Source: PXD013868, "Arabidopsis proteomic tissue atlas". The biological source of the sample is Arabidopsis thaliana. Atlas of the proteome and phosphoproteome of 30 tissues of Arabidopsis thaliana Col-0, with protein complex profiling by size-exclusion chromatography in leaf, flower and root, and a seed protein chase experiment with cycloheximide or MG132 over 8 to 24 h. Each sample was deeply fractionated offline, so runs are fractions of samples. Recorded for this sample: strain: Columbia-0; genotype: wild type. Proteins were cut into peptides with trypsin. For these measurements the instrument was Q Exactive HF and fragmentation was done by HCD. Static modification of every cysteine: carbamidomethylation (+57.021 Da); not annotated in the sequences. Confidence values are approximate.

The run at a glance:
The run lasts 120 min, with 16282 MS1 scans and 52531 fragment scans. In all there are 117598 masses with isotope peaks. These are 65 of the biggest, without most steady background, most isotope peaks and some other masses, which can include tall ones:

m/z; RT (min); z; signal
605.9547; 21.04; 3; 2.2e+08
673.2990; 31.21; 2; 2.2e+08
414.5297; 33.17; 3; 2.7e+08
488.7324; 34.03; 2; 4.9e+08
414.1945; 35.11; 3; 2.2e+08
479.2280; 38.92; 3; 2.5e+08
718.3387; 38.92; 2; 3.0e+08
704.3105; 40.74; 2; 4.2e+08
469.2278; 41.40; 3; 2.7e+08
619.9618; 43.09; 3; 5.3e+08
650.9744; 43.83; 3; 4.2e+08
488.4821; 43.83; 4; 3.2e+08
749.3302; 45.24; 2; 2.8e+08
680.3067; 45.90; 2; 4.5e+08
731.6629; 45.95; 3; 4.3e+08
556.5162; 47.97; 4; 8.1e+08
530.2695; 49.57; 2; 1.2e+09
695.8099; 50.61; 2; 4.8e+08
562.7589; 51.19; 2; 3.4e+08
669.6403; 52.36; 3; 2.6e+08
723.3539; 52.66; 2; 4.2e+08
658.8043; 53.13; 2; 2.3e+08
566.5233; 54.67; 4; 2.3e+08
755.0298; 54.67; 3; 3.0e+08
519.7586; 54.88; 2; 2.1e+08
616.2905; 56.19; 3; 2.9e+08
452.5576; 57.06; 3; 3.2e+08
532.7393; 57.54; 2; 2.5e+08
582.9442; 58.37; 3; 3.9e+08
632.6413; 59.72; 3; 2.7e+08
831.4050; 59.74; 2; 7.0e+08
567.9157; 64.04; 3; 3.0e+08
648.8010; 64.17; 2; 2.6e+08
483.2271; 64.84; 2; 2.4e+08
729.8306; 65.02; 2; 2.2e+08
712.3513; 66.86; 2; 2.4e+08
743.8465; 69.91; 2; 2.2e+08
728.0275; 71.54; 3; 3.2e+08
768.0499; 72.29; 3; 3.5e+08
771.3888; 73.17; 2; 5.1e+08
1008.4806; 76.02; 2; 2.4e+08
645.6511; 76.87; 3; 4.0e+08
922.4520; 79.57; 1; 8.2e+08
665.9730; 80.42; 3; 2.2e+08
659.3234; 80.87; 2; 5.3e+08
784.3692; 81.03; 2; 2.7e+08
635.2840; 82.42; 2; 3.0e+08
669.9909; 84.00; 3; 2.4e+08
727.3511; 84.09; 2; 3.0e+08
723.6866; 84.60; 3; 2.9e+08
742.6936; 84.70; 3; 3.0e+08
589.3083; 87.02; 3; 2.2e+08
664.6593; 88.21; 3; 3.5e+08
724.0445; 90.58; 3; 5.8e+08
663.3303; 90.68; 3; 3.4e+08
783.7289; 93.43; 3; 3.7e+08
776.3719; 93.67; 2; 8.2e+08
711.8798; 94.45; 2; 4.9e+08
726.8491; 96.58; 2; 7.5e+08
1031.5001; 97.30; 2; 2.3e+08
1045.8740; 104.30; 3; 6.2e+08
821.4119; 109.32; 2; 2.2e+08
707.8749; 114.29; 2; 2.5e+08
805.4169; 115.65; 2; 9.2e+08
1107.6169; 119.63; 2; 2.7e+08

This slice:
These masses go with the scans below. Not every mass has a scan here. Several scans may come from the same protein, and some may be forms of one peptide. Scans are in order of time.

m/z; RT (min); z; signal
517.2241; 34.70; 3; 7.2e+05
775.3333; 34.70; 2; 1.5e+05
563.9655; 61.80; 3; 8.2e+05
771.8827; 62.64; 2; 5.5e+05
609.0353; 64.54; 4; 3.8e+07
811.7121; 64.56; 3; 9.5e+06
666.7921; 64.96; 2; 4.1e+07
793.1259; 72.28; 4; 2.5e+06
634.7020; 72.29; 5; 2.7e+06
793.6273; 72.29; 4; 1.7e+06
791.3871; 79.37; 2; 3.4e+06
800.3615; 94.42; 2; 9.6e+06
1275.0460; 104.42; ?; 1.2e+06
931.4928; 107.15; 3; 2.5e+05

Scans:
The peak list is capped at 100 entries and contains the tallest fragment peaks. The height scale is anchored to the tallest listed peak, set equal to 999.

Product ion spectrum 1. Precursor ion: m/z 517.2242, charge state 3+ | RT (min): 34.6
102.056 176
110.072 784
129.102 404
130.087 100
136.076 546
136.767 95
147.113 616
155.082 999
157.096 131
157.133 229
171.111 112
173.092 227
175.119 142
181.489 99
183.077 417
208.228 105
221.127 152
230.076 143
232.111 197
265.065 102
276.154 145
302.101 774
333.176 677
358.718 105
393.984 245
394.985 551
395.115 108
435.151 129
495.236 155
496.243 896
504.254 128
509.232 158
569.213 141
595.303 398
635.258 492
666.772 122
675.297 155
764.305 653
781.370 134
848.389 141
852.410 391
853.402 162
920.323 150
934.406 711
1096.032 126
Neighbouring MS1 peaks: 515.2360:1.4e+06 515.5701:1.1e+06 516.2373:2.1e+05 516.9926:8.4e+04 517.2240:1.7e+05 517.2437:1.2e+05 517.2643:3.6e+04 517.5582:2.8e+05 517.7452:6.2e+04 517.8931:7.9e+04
Fragment ions: 102.056 -> a1, 110.072 -> imm H, 129.102 -> y1-H2O, 130.087 -> y1-NH3, 136.076 -> imm Y, 147.113 -> y1, 173.092 -> a2, 183.077 -> b2-H2O, 230.076 -> ND internal, 276.154 -> y2, 333.176 -> y3, 495.236 -> y9++, 496.243 -> y4, 595.303 -> y5, 666.772 -> y12-NH3++, 675.297 -> y12++, 781.370 -> y7, 852.410 -> y8
Proposed peptide: EANDMHAGEVYGEK
Estimated confidence: very high, 99%
Alternative assignments: none
Source protein: ELKS/Rab6-interacting/CAST family protein (At1g03290, Q9ZVT0)

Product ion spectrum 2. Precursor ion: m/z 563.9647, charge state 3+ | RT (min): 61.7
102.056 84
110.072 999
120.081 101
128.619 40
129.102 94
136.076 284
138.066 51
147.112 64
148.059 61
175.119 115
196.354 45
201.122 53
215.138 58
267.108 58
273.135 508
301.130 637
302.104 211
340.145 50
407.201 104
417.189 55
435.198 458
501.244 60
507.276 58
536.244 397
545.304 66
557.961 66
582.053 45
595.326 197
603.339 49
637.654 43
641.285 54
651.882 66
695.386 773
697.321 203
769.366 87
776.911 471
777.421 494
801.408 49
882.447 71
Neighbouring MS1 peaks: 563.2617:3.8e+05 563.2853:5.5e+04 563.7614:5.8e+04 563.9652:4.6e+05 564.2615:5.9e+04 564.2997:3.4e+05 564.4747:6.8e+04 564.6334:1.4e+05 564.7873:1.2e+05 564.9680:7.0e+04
Fragment ions: 110.072 -> imm H, 120.081 -> imm F, 136.076 -> imm Y, 175.119 -> y1, 201.122 -> SL internal, 273.135 -> a2, 301.130 -> b2, 501.244 -> b4, 557.961 -> prec-H2O+++, 595.326 -> y11++, 695.386 -> y13++, 776.911 -> y14++
Proposed peptide: HYSLSVGQSVFRPGR
Estimated confidence: moderate, 75%
Alternative assignments: none
Source protein: Serine/threonine-protein kinase STY13 (STY13, Q9ZQ31), if the peptide is right

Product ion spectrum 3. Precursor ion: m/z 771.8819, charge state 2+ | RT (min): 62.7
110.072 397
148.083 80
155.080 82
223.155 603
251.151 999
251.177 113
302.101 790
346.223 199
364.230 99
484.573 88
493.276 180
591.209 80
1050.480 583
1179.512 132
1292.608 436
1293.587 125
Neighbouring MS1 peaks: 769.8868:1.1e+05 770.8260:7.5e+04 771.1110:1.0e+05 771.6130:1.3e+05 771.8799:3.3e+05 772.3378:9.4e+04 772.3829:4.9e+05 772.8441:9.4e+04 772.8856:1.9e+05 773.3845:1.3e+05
Fragment ions: 110.072 -> imm H, 223.155 -> a2, 251.151 -> b2, 346.223 -> b3-H2O, 364.230 -> b3, 493.276 -> b4, 1050.480 -> y9, 1179.512 -> y10, 1292.608 -> y11, 1293.587 -> b11-H2O
Proposed peptide: HLLEPDTVEW[+3.9949]SGR
Estimated confidence: very low, 35%
Alternative assignments: none
Source protein: UDP-D-apiose/UDP-D-xylose synthase 1 (AXS1, Q9ZUY6), if the peptide is right

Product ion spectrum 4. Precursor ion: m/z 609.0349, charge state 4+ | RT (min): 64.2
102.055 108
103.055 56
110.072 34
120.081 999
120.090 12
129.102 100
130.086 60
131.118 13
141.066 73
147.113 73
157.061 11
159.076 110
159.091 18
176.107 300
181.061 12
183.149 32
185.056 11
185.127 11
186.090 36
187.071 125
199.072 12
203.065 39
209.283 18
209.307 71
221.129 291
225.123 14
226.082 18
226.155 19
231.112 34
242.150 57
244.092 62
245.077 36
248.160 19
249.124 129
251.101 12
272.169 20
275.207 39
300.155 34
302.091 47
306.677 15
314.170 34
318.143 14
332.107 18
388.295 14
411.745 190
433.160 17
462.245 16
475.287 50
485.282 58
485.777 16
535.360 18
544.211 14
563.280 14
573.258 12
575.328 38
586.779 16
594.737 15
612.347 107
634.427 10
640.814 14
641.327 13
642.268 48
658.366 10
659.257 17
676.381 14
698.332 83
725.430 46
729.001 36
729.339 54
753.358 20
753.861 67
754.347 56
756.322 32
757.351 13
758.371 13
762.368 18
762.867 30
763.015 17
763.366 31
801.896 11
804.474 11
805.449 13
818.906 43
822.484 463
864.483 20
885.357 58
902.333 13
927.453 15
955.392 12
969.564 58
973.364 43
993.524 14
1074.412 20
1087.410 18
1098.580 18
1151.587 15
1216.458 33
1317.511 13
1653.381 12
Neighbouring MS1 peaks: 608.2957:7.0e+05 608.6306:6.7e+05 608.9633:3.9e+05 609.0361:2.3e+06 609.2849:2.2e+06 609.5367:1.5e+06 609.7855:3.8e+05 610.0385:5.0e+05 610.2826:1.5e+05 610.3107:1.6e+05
Fragment ions: 102.055 -> imm E, 110.072 -> imm H, 120.081 -> imm F, 129.102 -> y1-H2O, 130.086 -> y1-NH3, 147.113 -> y1, 185.056 -> SD-H2O internal, 203.065 -> SD internal, 221.129 -> a2, 226.082 -> NE-H2O internal, 226.155 -> PK internal, 231.112 -> b2-H2O, 244.092 -> NE internal, 245.077 -> DE internal, 248.160 -> y2, 249.124 -> b2, 306.677 -> y5++, 318.143 -> b3-H2O, 332.107 -> SDE internal, 411.745 -> y7++, 433.160 -> TSDE internal, 462.245 -> PIHN internal, 475.287 -> y4, 485.282 -> y8++, 575.328 -> PIHNL internal, 612.347 -> y5, 659.257 -> b6-H2O, 676.381 -> PIHNLT internal, 725.430 -> y6, 729.001 -> y19+++, 729.339 -> b19+++, 763.015 -> b20+++, 804.474 -> y7-H2O, 805.449 -> y7-NH3, 822.484 -> y7, 927.453 -> y16++, 969.564 -> y8, 1098.580 -> y9, 1317.511 -> b12-H2O
Proposed peptide: FTSDEPKDDDANEFPIHNLTK
Estimated confidence: very high, 99%
Alternative assignments: none
Source protein: Acylamino-acid-releasing enzyme (AARE, Q84LM4)
Probable second peptide in the scan: GELQDESAEDDVFLKK, 3+, precursor 608.29. Ions: 187.071 -> b2, 275.207 -> y2, 300.155 -> b3, 388.295 -> y3, 535.360 -> y4, 634.427 -> y5, 864.483 -> y7, 993.524 -> y8, 1151.587 -> y10

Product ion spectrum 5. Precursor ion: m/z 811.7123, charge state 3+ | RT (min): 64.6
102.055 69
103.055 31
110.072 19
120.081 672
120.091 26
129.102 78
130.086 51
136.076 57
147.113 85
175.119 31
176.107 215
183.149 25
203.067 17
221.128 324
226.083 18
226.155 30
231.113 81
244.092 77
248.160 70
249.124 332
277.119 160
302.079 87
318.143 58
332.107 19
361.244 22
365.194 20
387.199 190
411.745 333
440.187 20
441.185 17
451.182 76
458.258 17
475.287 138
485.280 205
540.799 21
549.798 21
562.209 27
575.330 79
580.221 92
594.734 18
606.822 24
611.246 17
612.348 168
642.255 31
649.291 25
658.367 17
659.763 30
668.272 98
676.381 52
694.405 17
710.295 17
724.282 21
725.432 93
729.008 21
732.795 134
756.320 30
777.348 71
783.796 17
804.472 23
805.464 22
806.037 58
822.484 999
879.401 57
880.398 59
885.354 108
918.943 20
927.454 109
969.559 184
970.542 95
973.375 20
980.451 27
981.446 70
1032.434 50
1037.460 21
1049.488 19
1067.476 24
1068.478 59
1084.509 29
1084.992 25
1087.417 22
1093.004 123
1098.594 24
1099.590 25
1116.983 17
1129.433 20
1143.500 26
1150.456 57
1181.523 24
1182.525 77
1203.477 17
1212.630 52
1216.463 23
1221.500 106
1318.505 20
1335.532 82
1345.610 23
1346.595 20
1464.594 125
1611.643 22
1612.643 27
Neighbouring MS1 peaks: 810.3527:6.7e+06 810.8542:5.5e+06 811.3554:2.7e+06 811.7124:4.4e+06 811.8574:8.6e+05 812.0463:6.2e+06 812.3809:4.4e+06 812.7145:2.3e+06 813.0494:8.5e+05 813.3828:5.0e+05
The same neutral mass as scan 4, in a different charge state and at about the same time. The peaks in common include scan 4's y6, y7, y7++, y8, y8++, y9, y16++ and y19+++.
Fragment ions: 102.055 -> imm E, 110.072 -> imm H, 120.081 -> imm F, 129.102 -> y1-H2O, 130.086 -> y1-NH3, 147.113 -> y1, 203.067 -> SD internal, 221.128 -> a2, 226.083 -> NE-H2O internal, 226.155 -> PK internal, 231.113 -> b2-H2O, 244.092 -> NE internal, 248.160 -> y2, 249.124 -> b2, 277.119 -> EF internal, 318.143 -> b3-H2O, 332.107 -> SDE internal, 361.244 -> y3, 365.194 -> IHN internal, 411.745 -> y7++, 451.182 -> b4, 458.258 -> y4-NH3, 475.287 -> y4, 485.280 -> y8++, 540.799 -> y9-H2O++, 549.798 -> y9++, 562.209 -> b5-H2O, 575.330 -> PIHNL internal, 580.221 -> b5, 606.822 -> y10++, 611.246 -> b11++, 612.348 -> y5, 659.763 -> b12-NH3++, 668.272 -> b12++, 676.381 -> PIHNLT internal, 724.282 -> b13-NH3++, 725.432 -> y6, 729.008 -> y19+++, 732.795 -> b13++, 804.472 -> y7-H2O, 805.464 -> y7-NH3, 806.037 -> prec-NH3+++, 822.484 -> y7, 918.943 -> y16-NH3++, 927.454 -> y16++, 969.559 -> y8, 1049.488 -> y18++, 1093.004 -> y19++, 1098.594 -> y9, 1099.590 -> y9 isotope, 1150.456 -> b10, 1203.477 -> b11-H2O, 1212.630 -> y10, 1221.500 -> b11, 1318.505 -> b12-NH3, 1335.532 -> b12, 1611.643 -> b14, 1612.643 -> b14 isotope
Proposed peptide: FTSDEPKDDDANEFPIHNLTK
Estimated confidence: very high, 99%
Alternative assignments: none
Source protein: Acylamino-acid-releasing enzyme (AARE, Q84LM4)

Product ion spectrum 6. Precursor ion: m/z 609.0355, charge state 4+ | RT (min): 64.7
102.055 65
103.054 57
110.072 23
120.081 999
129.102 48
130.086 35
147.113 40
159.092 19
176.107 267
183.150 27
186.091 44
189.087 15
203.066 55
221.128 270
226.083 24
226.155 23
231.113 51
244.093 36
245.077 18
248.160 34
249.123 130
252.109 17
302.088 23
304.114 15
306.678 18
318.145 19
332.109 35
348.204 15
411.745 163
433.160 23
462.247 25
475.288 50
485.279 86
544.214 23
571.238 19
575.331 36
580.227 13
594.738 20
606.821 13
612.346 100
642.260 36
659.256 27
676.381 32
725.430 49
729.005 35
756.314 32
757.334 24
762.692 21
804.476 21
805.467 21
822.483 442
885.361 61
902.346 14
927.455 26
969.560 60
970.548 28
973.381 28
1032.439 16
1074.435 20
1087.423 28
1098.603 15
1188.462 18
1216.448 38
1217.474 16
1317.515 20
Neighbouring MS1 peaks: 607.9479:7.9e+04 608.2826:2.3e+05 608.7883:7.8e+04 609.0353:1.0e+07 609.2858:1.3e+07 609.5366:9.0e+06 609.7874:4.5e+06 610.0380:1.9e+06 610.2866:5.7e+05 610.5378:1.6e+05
The same neutral mass as scan 5, at another charge and at about the same time. Recurring here: scan 5's y7, y7++, y8, y8++, y9, y10++, y16++ and y19+++.
Fragment ions: 102.055 -> imm E, 110.072 -> imm H, 120.081 -> imm F, 129.102 -> y1-H2O, 130.086 -> y1-NH3, 147.113 -> y1, 189.087 -> TS internal, 203.066 -> SD internal, 221.128 -> a2, 226.083 -> NE-H2O internal, 226.155 -> PK internal, 231.113 -> b2-H2O, 244.093 -> NE internal, 245.077 -> DE internal, 248.160 -> y2, 249.123 -> b2, 252.109 -> HN internal, 304.114 -> TSD internal, 306.678 -> y5++, 318.145 -> b3-H2O, 332.109 -> SDE internal, 348.204 -> PIH internal, 411.745 -> y7++, 433.160 -> TSDE internal, 462.247 -> PIHN internal, 475.288 -> y4, 485.279 -> y8++, 571.238 -> PKDDD internal, 575.331 -> PIHNL internal, 580.227 -> b5, 606.821 -> y10++, 612.346 -> y5, 676.381 -> PIHNLT internal, 725.430 -> y6, 729.005 -> y19+++, 762.692 -> y20+++, 804.476 -> y7-H2O, 822.483 -> y7, 927.455 -> y16++, 969.560 -> y8, 1098.603 -> y9, 1317.515 -> b12-H2O
Proposed peptide: FTSDEPKDDDANEFPIHNLTK
Estimated confidence: very high, 99%
Alternative assignments: none
Source protein: Acylamino-acid-releasing enzyme (AARE, Q84LM4)

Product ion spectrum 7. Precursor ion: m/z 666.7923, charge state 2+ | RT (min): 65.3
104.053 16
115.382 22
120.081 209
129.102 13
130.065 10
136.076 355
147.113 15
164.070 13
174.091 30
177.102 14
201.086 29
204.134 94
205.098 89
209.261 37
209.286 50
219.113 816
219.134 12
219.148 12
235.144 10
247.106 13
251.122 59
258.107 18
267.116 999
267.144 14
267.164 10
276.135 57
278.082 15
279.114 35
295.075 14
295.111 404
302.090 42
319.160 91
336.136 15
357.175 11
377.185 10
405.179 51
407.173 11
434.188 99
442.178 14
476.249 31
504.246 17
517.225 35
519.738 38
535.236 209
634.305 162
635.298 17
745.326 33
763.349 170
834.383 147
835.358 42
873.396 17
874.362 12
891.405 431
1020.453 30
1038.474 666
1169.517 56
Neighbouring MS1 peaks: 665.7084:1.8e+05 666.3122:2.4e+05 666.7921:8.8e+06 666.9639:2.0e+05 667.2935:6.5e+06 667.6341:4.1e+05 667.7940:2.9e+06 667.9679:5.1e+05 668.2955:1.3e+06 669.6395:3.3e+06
Fragment ions: 104.053 -> imm M, 120.081 -> imm F, 129.102 -> y1-H2O, 136.076 -> imm Y, 147.113 -> y1, 177.102 -> FG-CO internal, 201.086 -> AE internal, 204.134 -> y2, 205.098 -> FG internal, 251.122 -> MF-CO internal, 258.107 -> GAE internal, 267.116 -> a2, 276.135 -> FGA internal, 279.114 -> MF internal, 295.111 -> b2, 319.160 -> y3, 336.136 -> MFG internal, 357.175 -> GAEV internal, 405.179 -> FGAE internal, 407.173 -> MFGA internal, 434.188 -> y4, 442.178 -> b3, 517.225 -> y5-H2O, 519.738 -> y10++, 535.236 -> y5, 634.305 -> y6, 763.349 -> y7, 834.383 -> y8, 873.396 -> y9-H2O, 891.405 -> y9, 1038.474 -> y10, 1169.517 -> y11
Proposed peptide: YMFGAEVTDDGK
Estimated confidence: very high, 99%
Alternative assignments: none
Source protein: Prolyl endopeptidase (At1g76140, F4I2A0)

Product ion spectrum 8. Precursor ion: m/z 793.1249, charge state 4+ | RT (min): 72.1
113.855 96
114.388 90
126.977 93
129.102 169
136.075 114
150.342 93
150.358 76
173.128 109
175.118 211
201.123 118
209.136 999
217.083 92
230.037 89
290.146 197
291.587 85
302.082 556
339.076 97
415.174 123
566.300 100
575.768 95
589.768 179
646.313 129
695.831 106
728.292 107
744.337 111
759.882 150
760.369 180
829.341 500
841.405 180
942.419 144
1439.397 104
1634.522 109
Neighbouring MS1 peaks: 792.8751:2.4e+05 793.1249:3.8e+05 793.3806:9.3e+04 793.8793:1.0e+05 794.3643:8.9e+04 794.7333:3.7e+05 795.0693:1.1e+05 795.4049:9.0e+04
Fragment ions: 136.075 -> imm Y, 175.118 -> y1, 217.083 -> TD internal, 290.146 -> y2, 415.174 -> y7++, 589.768 -> b9++, 646.313 -> b10++, 728.292 -> y6, 744.337 -> y13++, 759.882 -> b12++, 829.341 -> y7, 841.405 -> b13++, 942.419 -> y8
Proposed peptide: RPWEQQTDHLVQYPSTM[+15.9949]LLTADHDDR isolated at M+1
Estimated confidence: high, 90%
Alternative assignments: none
Source protein: Prolyl endopeptidase (At1g76140, F4I2A0)

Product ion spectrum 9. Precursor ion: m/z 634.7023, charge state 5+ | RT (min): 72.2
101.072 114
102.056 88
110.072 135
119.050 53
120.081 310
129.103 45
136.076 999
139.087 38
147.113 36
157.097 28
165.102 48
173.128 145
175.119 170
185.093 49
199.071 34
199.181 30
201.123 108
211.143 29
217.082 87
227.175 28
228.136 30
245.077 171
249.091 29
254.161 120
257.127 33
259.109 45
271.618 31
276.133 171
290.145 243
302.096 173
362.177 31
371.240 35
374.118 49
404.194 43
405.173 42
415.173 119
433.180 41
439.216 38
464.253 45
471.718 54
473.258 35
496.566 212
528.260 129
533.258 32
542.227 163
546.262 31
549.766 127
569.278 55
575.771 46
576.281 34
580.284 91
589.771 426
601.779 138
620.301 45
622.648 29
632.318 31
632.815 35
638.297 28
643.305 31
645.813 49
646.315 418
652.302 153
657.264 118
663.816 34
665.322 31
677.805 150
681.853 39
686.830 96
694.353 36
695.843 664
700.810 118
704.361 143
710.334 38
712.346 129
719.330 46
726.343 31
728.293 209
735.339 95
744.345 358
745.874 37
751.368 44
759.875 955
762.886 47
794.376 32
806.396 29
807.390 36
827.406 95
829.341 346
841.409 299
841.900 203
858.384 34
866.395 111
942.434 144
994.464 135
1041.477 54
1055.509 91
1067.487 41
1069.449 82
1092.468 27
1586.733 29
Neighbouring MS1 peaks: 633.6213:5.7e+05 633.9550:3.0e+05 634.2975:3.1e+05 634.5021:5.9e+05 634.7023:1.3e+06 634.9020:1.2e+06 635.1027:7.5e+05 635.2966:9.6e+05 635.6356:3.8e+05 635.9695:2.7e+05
Fragment ions: 101.072 -> imm Q, 102.056 -> imm E, 110.072 -> imm H, 136.076 -> imm Y, 157.097 -> PS-CO internal, 175.119 -> y1, 185.093 -> PS internal, 199.071 -> TD-H2O internal, 199.181 -> LL-CO internal, 217.082 -> TD internal, 227.175 -> LL internal, 228.136 -> VQ internal, 249.091 -> TM[+15.9949] internal, 254.161 -> b2, 257.127 -> QQ internal, 271.618 -> y4++, 290.145 -> y2, 362.177 -> TM[+15.9949]L internal, 404.194 -> b6-H2O++, 405.173 -> y3, 415.173 -> y7++, 471.718 -> y8++, 496.566 -> y13+++, 528.260 -> y9++, 542.227 -> y4, 546.262 -> PSTM[+15.9949]L internal, 569.278 -> b4, 589.771 -> b9++, 601.779 -> y10++, 620.301 -> y11-CH4SO++, 643.305 -> y11-H2O++, 646.315 -> b10++, 652.302 -> y11++, 657.264 -> y5, 695.843 -> b11++, 712.346 -> y13-CH4SO++, 728.293 -> y6, 735.339 -> y13-H2O++, 744.345 -> y13++, 751.368 -> b12-NH3++, 759.875 -> b12++, 807.390 -> b6-H2O, 829.341 -> y7, 841.409 -> b13++, 942.434 -> y8, 1041.477 -> b8, 1055.509 -> y9
Proposed peptide: RPWEQQTDHLVQYPSTM[+15.9949]LLTADHDDR isolated at M+1
Estimated confidence: very high, 99%
Alternative assignments: none
Source protein: Prolyl endopeptidase (At1g76140, F4I2A0)

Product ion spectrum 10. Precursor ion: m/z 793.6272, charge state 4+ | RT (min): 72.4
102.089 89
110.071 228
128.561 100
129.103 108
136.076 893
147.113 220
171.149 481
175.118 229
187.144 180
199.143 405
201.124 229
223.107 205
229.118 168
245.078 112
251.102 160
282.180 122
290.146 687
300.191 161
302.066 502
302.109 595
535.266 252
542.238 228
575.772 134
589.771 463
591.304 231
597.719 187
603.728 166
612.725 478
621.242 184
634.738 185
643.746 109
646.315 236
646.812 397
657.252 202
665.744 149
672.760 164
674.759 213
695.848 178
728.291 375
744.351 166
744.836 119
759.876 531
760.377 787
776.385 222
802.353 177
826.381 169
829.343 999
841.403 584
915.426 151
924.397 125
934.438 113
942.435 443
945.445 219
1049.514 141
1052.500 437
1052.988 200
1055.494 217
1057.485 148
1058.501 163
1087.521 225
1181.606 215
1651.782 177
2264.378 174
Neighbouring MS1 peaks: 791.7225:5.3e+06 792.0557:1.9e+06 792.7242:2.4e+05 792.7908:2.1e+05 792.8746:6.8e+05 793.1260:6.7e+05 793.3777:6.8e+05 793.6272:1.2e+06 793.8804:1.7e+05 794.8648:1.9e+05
Fragment ions: 110.071 -> imm H, 136.076 -> imm Y, 175.118 -> y1, 290.146 -> y2, 542.238 -> y4, 589.771 -> b9++, 646.315 -> b10++, 646.812 -> b10++ isotope, 657.252 -> y5, 695.848 -> b11++, 728.291 -> y6, 744.351 -> y13++, 759.876 -> b12++, 760.377 -> b12++ isotope, 829.343 -> y7, 841.403 -> b13++, 942.435 -> y8, 1055.494 -> y9, 1057.485 -> b17++
Proposed peptide: RPWEQQTDHLVQYPSTM[+15.9949]LLTADHDDR isolated at M+3
Estimated confidence: very high, 98%
Alternative assignments: none
Source protein: Prolyl endopeptidase (At1g76140, F4I2A0)

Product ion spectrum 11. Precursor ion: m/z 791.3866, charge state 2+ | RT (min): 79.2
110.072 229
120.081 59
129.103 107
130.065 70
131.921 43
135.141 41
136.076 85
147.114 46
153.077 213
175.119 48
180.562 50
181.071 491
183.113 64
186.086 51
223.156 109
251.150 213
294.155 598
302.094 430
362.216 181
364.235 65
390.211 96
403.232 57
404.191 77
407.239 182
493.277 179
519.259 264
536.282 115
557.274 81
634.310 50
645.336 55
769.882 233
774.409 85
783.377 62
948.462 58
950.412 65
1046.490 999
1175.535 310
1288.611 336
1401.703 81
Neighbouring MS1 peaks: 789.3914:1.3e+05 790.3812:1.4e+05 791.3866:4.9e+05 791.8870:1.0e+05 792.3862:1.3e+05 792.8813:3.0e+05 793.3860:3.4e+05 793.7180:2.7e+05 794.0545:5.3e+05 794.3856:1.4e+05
Fragment ions: 110.072 -> imm H, 153.077 -> a1, 175.119 -> y1, 181.071 -> b1, 294.155 -> b2, 407.239 -> b3, 536.282 -> b4, 1046.490 -> y9, 1175.535 -> y10, 1288.611 -> y11, 1401.703 -> y12
Proposed peptide: [+43.0058]-HLLEPDTVEWSGR
Estimated confidence: high, 85%
Alternative assignments: none
Source protein: UDP-D-apiose/UDP-D-xylose synthase 1 (AXS1, Q9ZUY6)

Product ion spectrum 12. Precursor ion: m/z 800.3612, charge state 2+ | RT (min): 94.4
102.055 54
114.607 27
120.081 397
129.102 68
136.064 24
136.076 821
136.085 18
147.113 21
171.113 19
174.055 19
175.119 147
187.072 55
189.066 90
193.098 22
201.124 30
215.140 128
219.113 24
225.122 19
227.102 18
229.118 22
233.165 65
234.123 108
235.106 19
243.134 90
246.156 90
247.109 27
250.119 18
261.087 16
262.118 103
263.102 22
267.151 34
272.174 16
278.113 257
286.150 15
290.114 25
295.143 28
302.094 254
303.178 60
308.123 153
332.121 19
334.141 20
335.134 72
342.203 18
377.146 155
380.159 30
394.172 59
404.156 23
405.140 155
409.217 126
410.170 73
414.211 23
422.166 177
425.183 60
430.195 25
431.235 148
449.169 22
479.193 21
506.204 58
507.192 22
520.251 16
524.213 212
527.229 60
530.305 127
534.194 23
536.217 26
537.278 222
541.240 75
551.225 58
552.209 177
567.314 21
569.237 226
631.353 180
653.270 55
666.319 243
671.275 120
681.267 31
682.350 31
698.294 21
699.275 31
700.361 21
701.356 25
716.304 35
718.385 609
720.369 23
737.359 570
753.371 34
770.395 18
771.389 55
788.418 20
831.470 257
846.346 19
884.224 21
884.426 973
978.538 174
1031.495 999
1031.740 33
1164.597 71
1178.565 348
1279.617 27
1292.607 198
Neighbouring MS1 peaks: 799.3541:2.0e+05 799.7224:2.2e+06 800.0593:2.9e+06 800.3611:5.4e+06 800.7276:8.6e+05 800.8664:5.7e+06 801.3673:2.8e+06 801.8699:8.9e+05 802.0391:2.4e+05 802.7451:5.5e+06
Fragment ions: 102.055 -> imm E, 120.081 -> imm F, 136.076 -> imm Y, 175.119 -> y1, 219.113 -> FA internal, 234.123 -> NF-CO internal, 235.106 -> YA internal, 246.156 -> y2, 250.119 -> YN-CO internal, 262.118 -> NF internal, 267.151 -> FF-CO internal, 278.113 -> YN internal, 290.114 -> b3-H2O, 295.143 -> FF internal, 308.123 -> b3, 335.134 -> GYN internal, 394.172 -> a4, 404.156 -> b4-H2O, 405.140 -> b4-NH3, 409.217 -> y3, 422.166 -> b4, 425.183 -> YNF internal, 520.251 -> y4-NH3, 537.278 -> y4, 541.240 -> a5, 551.225 -> b5-H2O, 552.209 -> b5-NH3, 569.237 -> b5, 666.319 -> y5, 698.294 -> b6-H2O, 699.275 -> b6-NH3, 716.304 -> b6, 737.359 -> y6, 846.346 -> b7-NH3, 884.426 -> y7, 1031.495 -> y8, 1178.565 -> y9, 1292.607 -> y10
Proposed peptide: SGYNFFFAEQYAR
Estimated confidence: very high, 99%
Alternative assignments: none
Source protein: hypothetical protein (AT9943_LOCUS10908, A0A7G2ENQ0)

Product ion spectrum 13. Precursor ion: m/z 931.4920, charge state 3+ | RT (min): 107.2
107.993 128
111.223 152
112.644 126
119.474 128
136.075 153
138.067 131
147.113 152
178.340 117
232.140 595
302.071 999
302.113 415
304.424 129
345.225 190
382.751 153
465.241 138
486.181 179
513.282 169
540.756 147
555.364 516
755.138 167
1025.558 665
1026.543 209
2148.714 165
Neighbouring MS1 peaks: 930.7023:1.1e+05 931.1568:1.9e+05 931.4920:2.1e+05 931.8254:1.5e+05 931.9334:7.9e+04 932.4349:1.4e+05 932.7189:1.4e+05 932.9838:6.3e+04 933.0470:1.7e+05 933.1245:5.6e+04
Fragment ions: 232.140 -> y2, 345.225 -> y3, 513.282 -> y9++, 555.364 -> y5, 1025.558 -> y9
Proposed peptide: LLATLQHVLCTSLDNSPQMNPIIGR isolated at M+1
Estimated confidence: low, 60%
Alternative assignments: none
Source protein: Prolyl endopeptidase (At1g76140, F4I2A0), if the peptide is right

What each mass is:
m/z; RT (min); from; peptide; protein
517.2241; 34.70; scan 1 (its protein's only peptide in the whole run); EANDMHAGEVYGEK; ELKS/Rab6-interacting/CAST family protein (Q9ZVT0) (rests on one peptide)
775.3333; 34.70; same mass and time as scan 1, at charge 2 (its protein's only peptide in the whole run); EANDMHAGEVYGEK; ELKS/Rab6-interacting/CAST family protein (Q9ZVT0) (rests on one peptide)
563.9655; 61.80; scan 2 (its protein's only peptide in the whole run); HYSLSVGQSVFRPGR (uncertain); STY13, if the peptide is right (rests on one peptide)
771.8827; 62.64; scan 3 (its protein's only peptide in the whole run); HLLEPDTVEW[+3.9949]SGR (only a guess); AXS1, if the peptide is right (rests on one peptide)
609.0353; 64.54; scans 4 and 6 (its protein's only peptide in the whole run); FTSDEPKDDDANEFPIHNLTK; AARE (rests on one peptide)
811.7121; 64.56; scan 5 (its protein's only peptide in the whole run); FTSDEPKDDDANEFPIHNLTK; AARE (rests on one peptide)
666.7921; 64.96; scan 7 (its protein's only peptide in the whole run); YMFGAEVTDDGK; Prolyl endopeptidase (F4I2A0) (rests on one peptide)
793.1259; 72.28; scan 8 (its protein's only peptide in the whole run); RPWEQQTDHLVQYPSTM[+15.9949]LLTADHDDR isolated at M+1; Prolyl endopeptidase (F4I2A0) (rests on one peptide)
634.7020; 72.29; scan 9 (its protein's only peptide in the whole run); RPWEQQTDHLVQYPSTM[+15.9949]LLTADHDDR isolated at M+1; Prolyl endopeptidase (F4I2A0) (rests on one peptide)
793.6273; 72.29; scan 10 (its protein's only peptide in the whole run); RPWEQQTDHLVQYPSTM[+15.9949]LLTADHDDR isolated at M+3; Prolyl endopeptidase (F4I2A0) (rests on one peptide)
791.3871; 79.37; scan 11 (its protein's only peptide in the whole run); [+43.0058]-HLLEPDTVEWSGR; AXS1 (rests on one peptide)
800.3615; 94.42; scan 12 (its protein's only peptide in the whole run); SGYNFFFAEQYAR; hypothetical protein (A0A7G2ENQ0) (rests on one peptide)
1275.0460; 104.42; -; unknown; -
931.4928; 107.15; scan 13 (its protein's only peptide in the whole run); LLATLQHVLCTSLDNSPQMNPIIGR isolated at M+1 (uncertain); Prolyl endopeptidase (F4I2A0), if the peptide is right (rests on one peptide)

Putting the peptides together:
- Scans 7, 8, 9 and 10: 2 peptides of Prolyl endopeptidase (At1g76140, F4I2A0). These scans cover residues 308-319 and 700-725 of its 795 residues. Scan 13 may belong here too.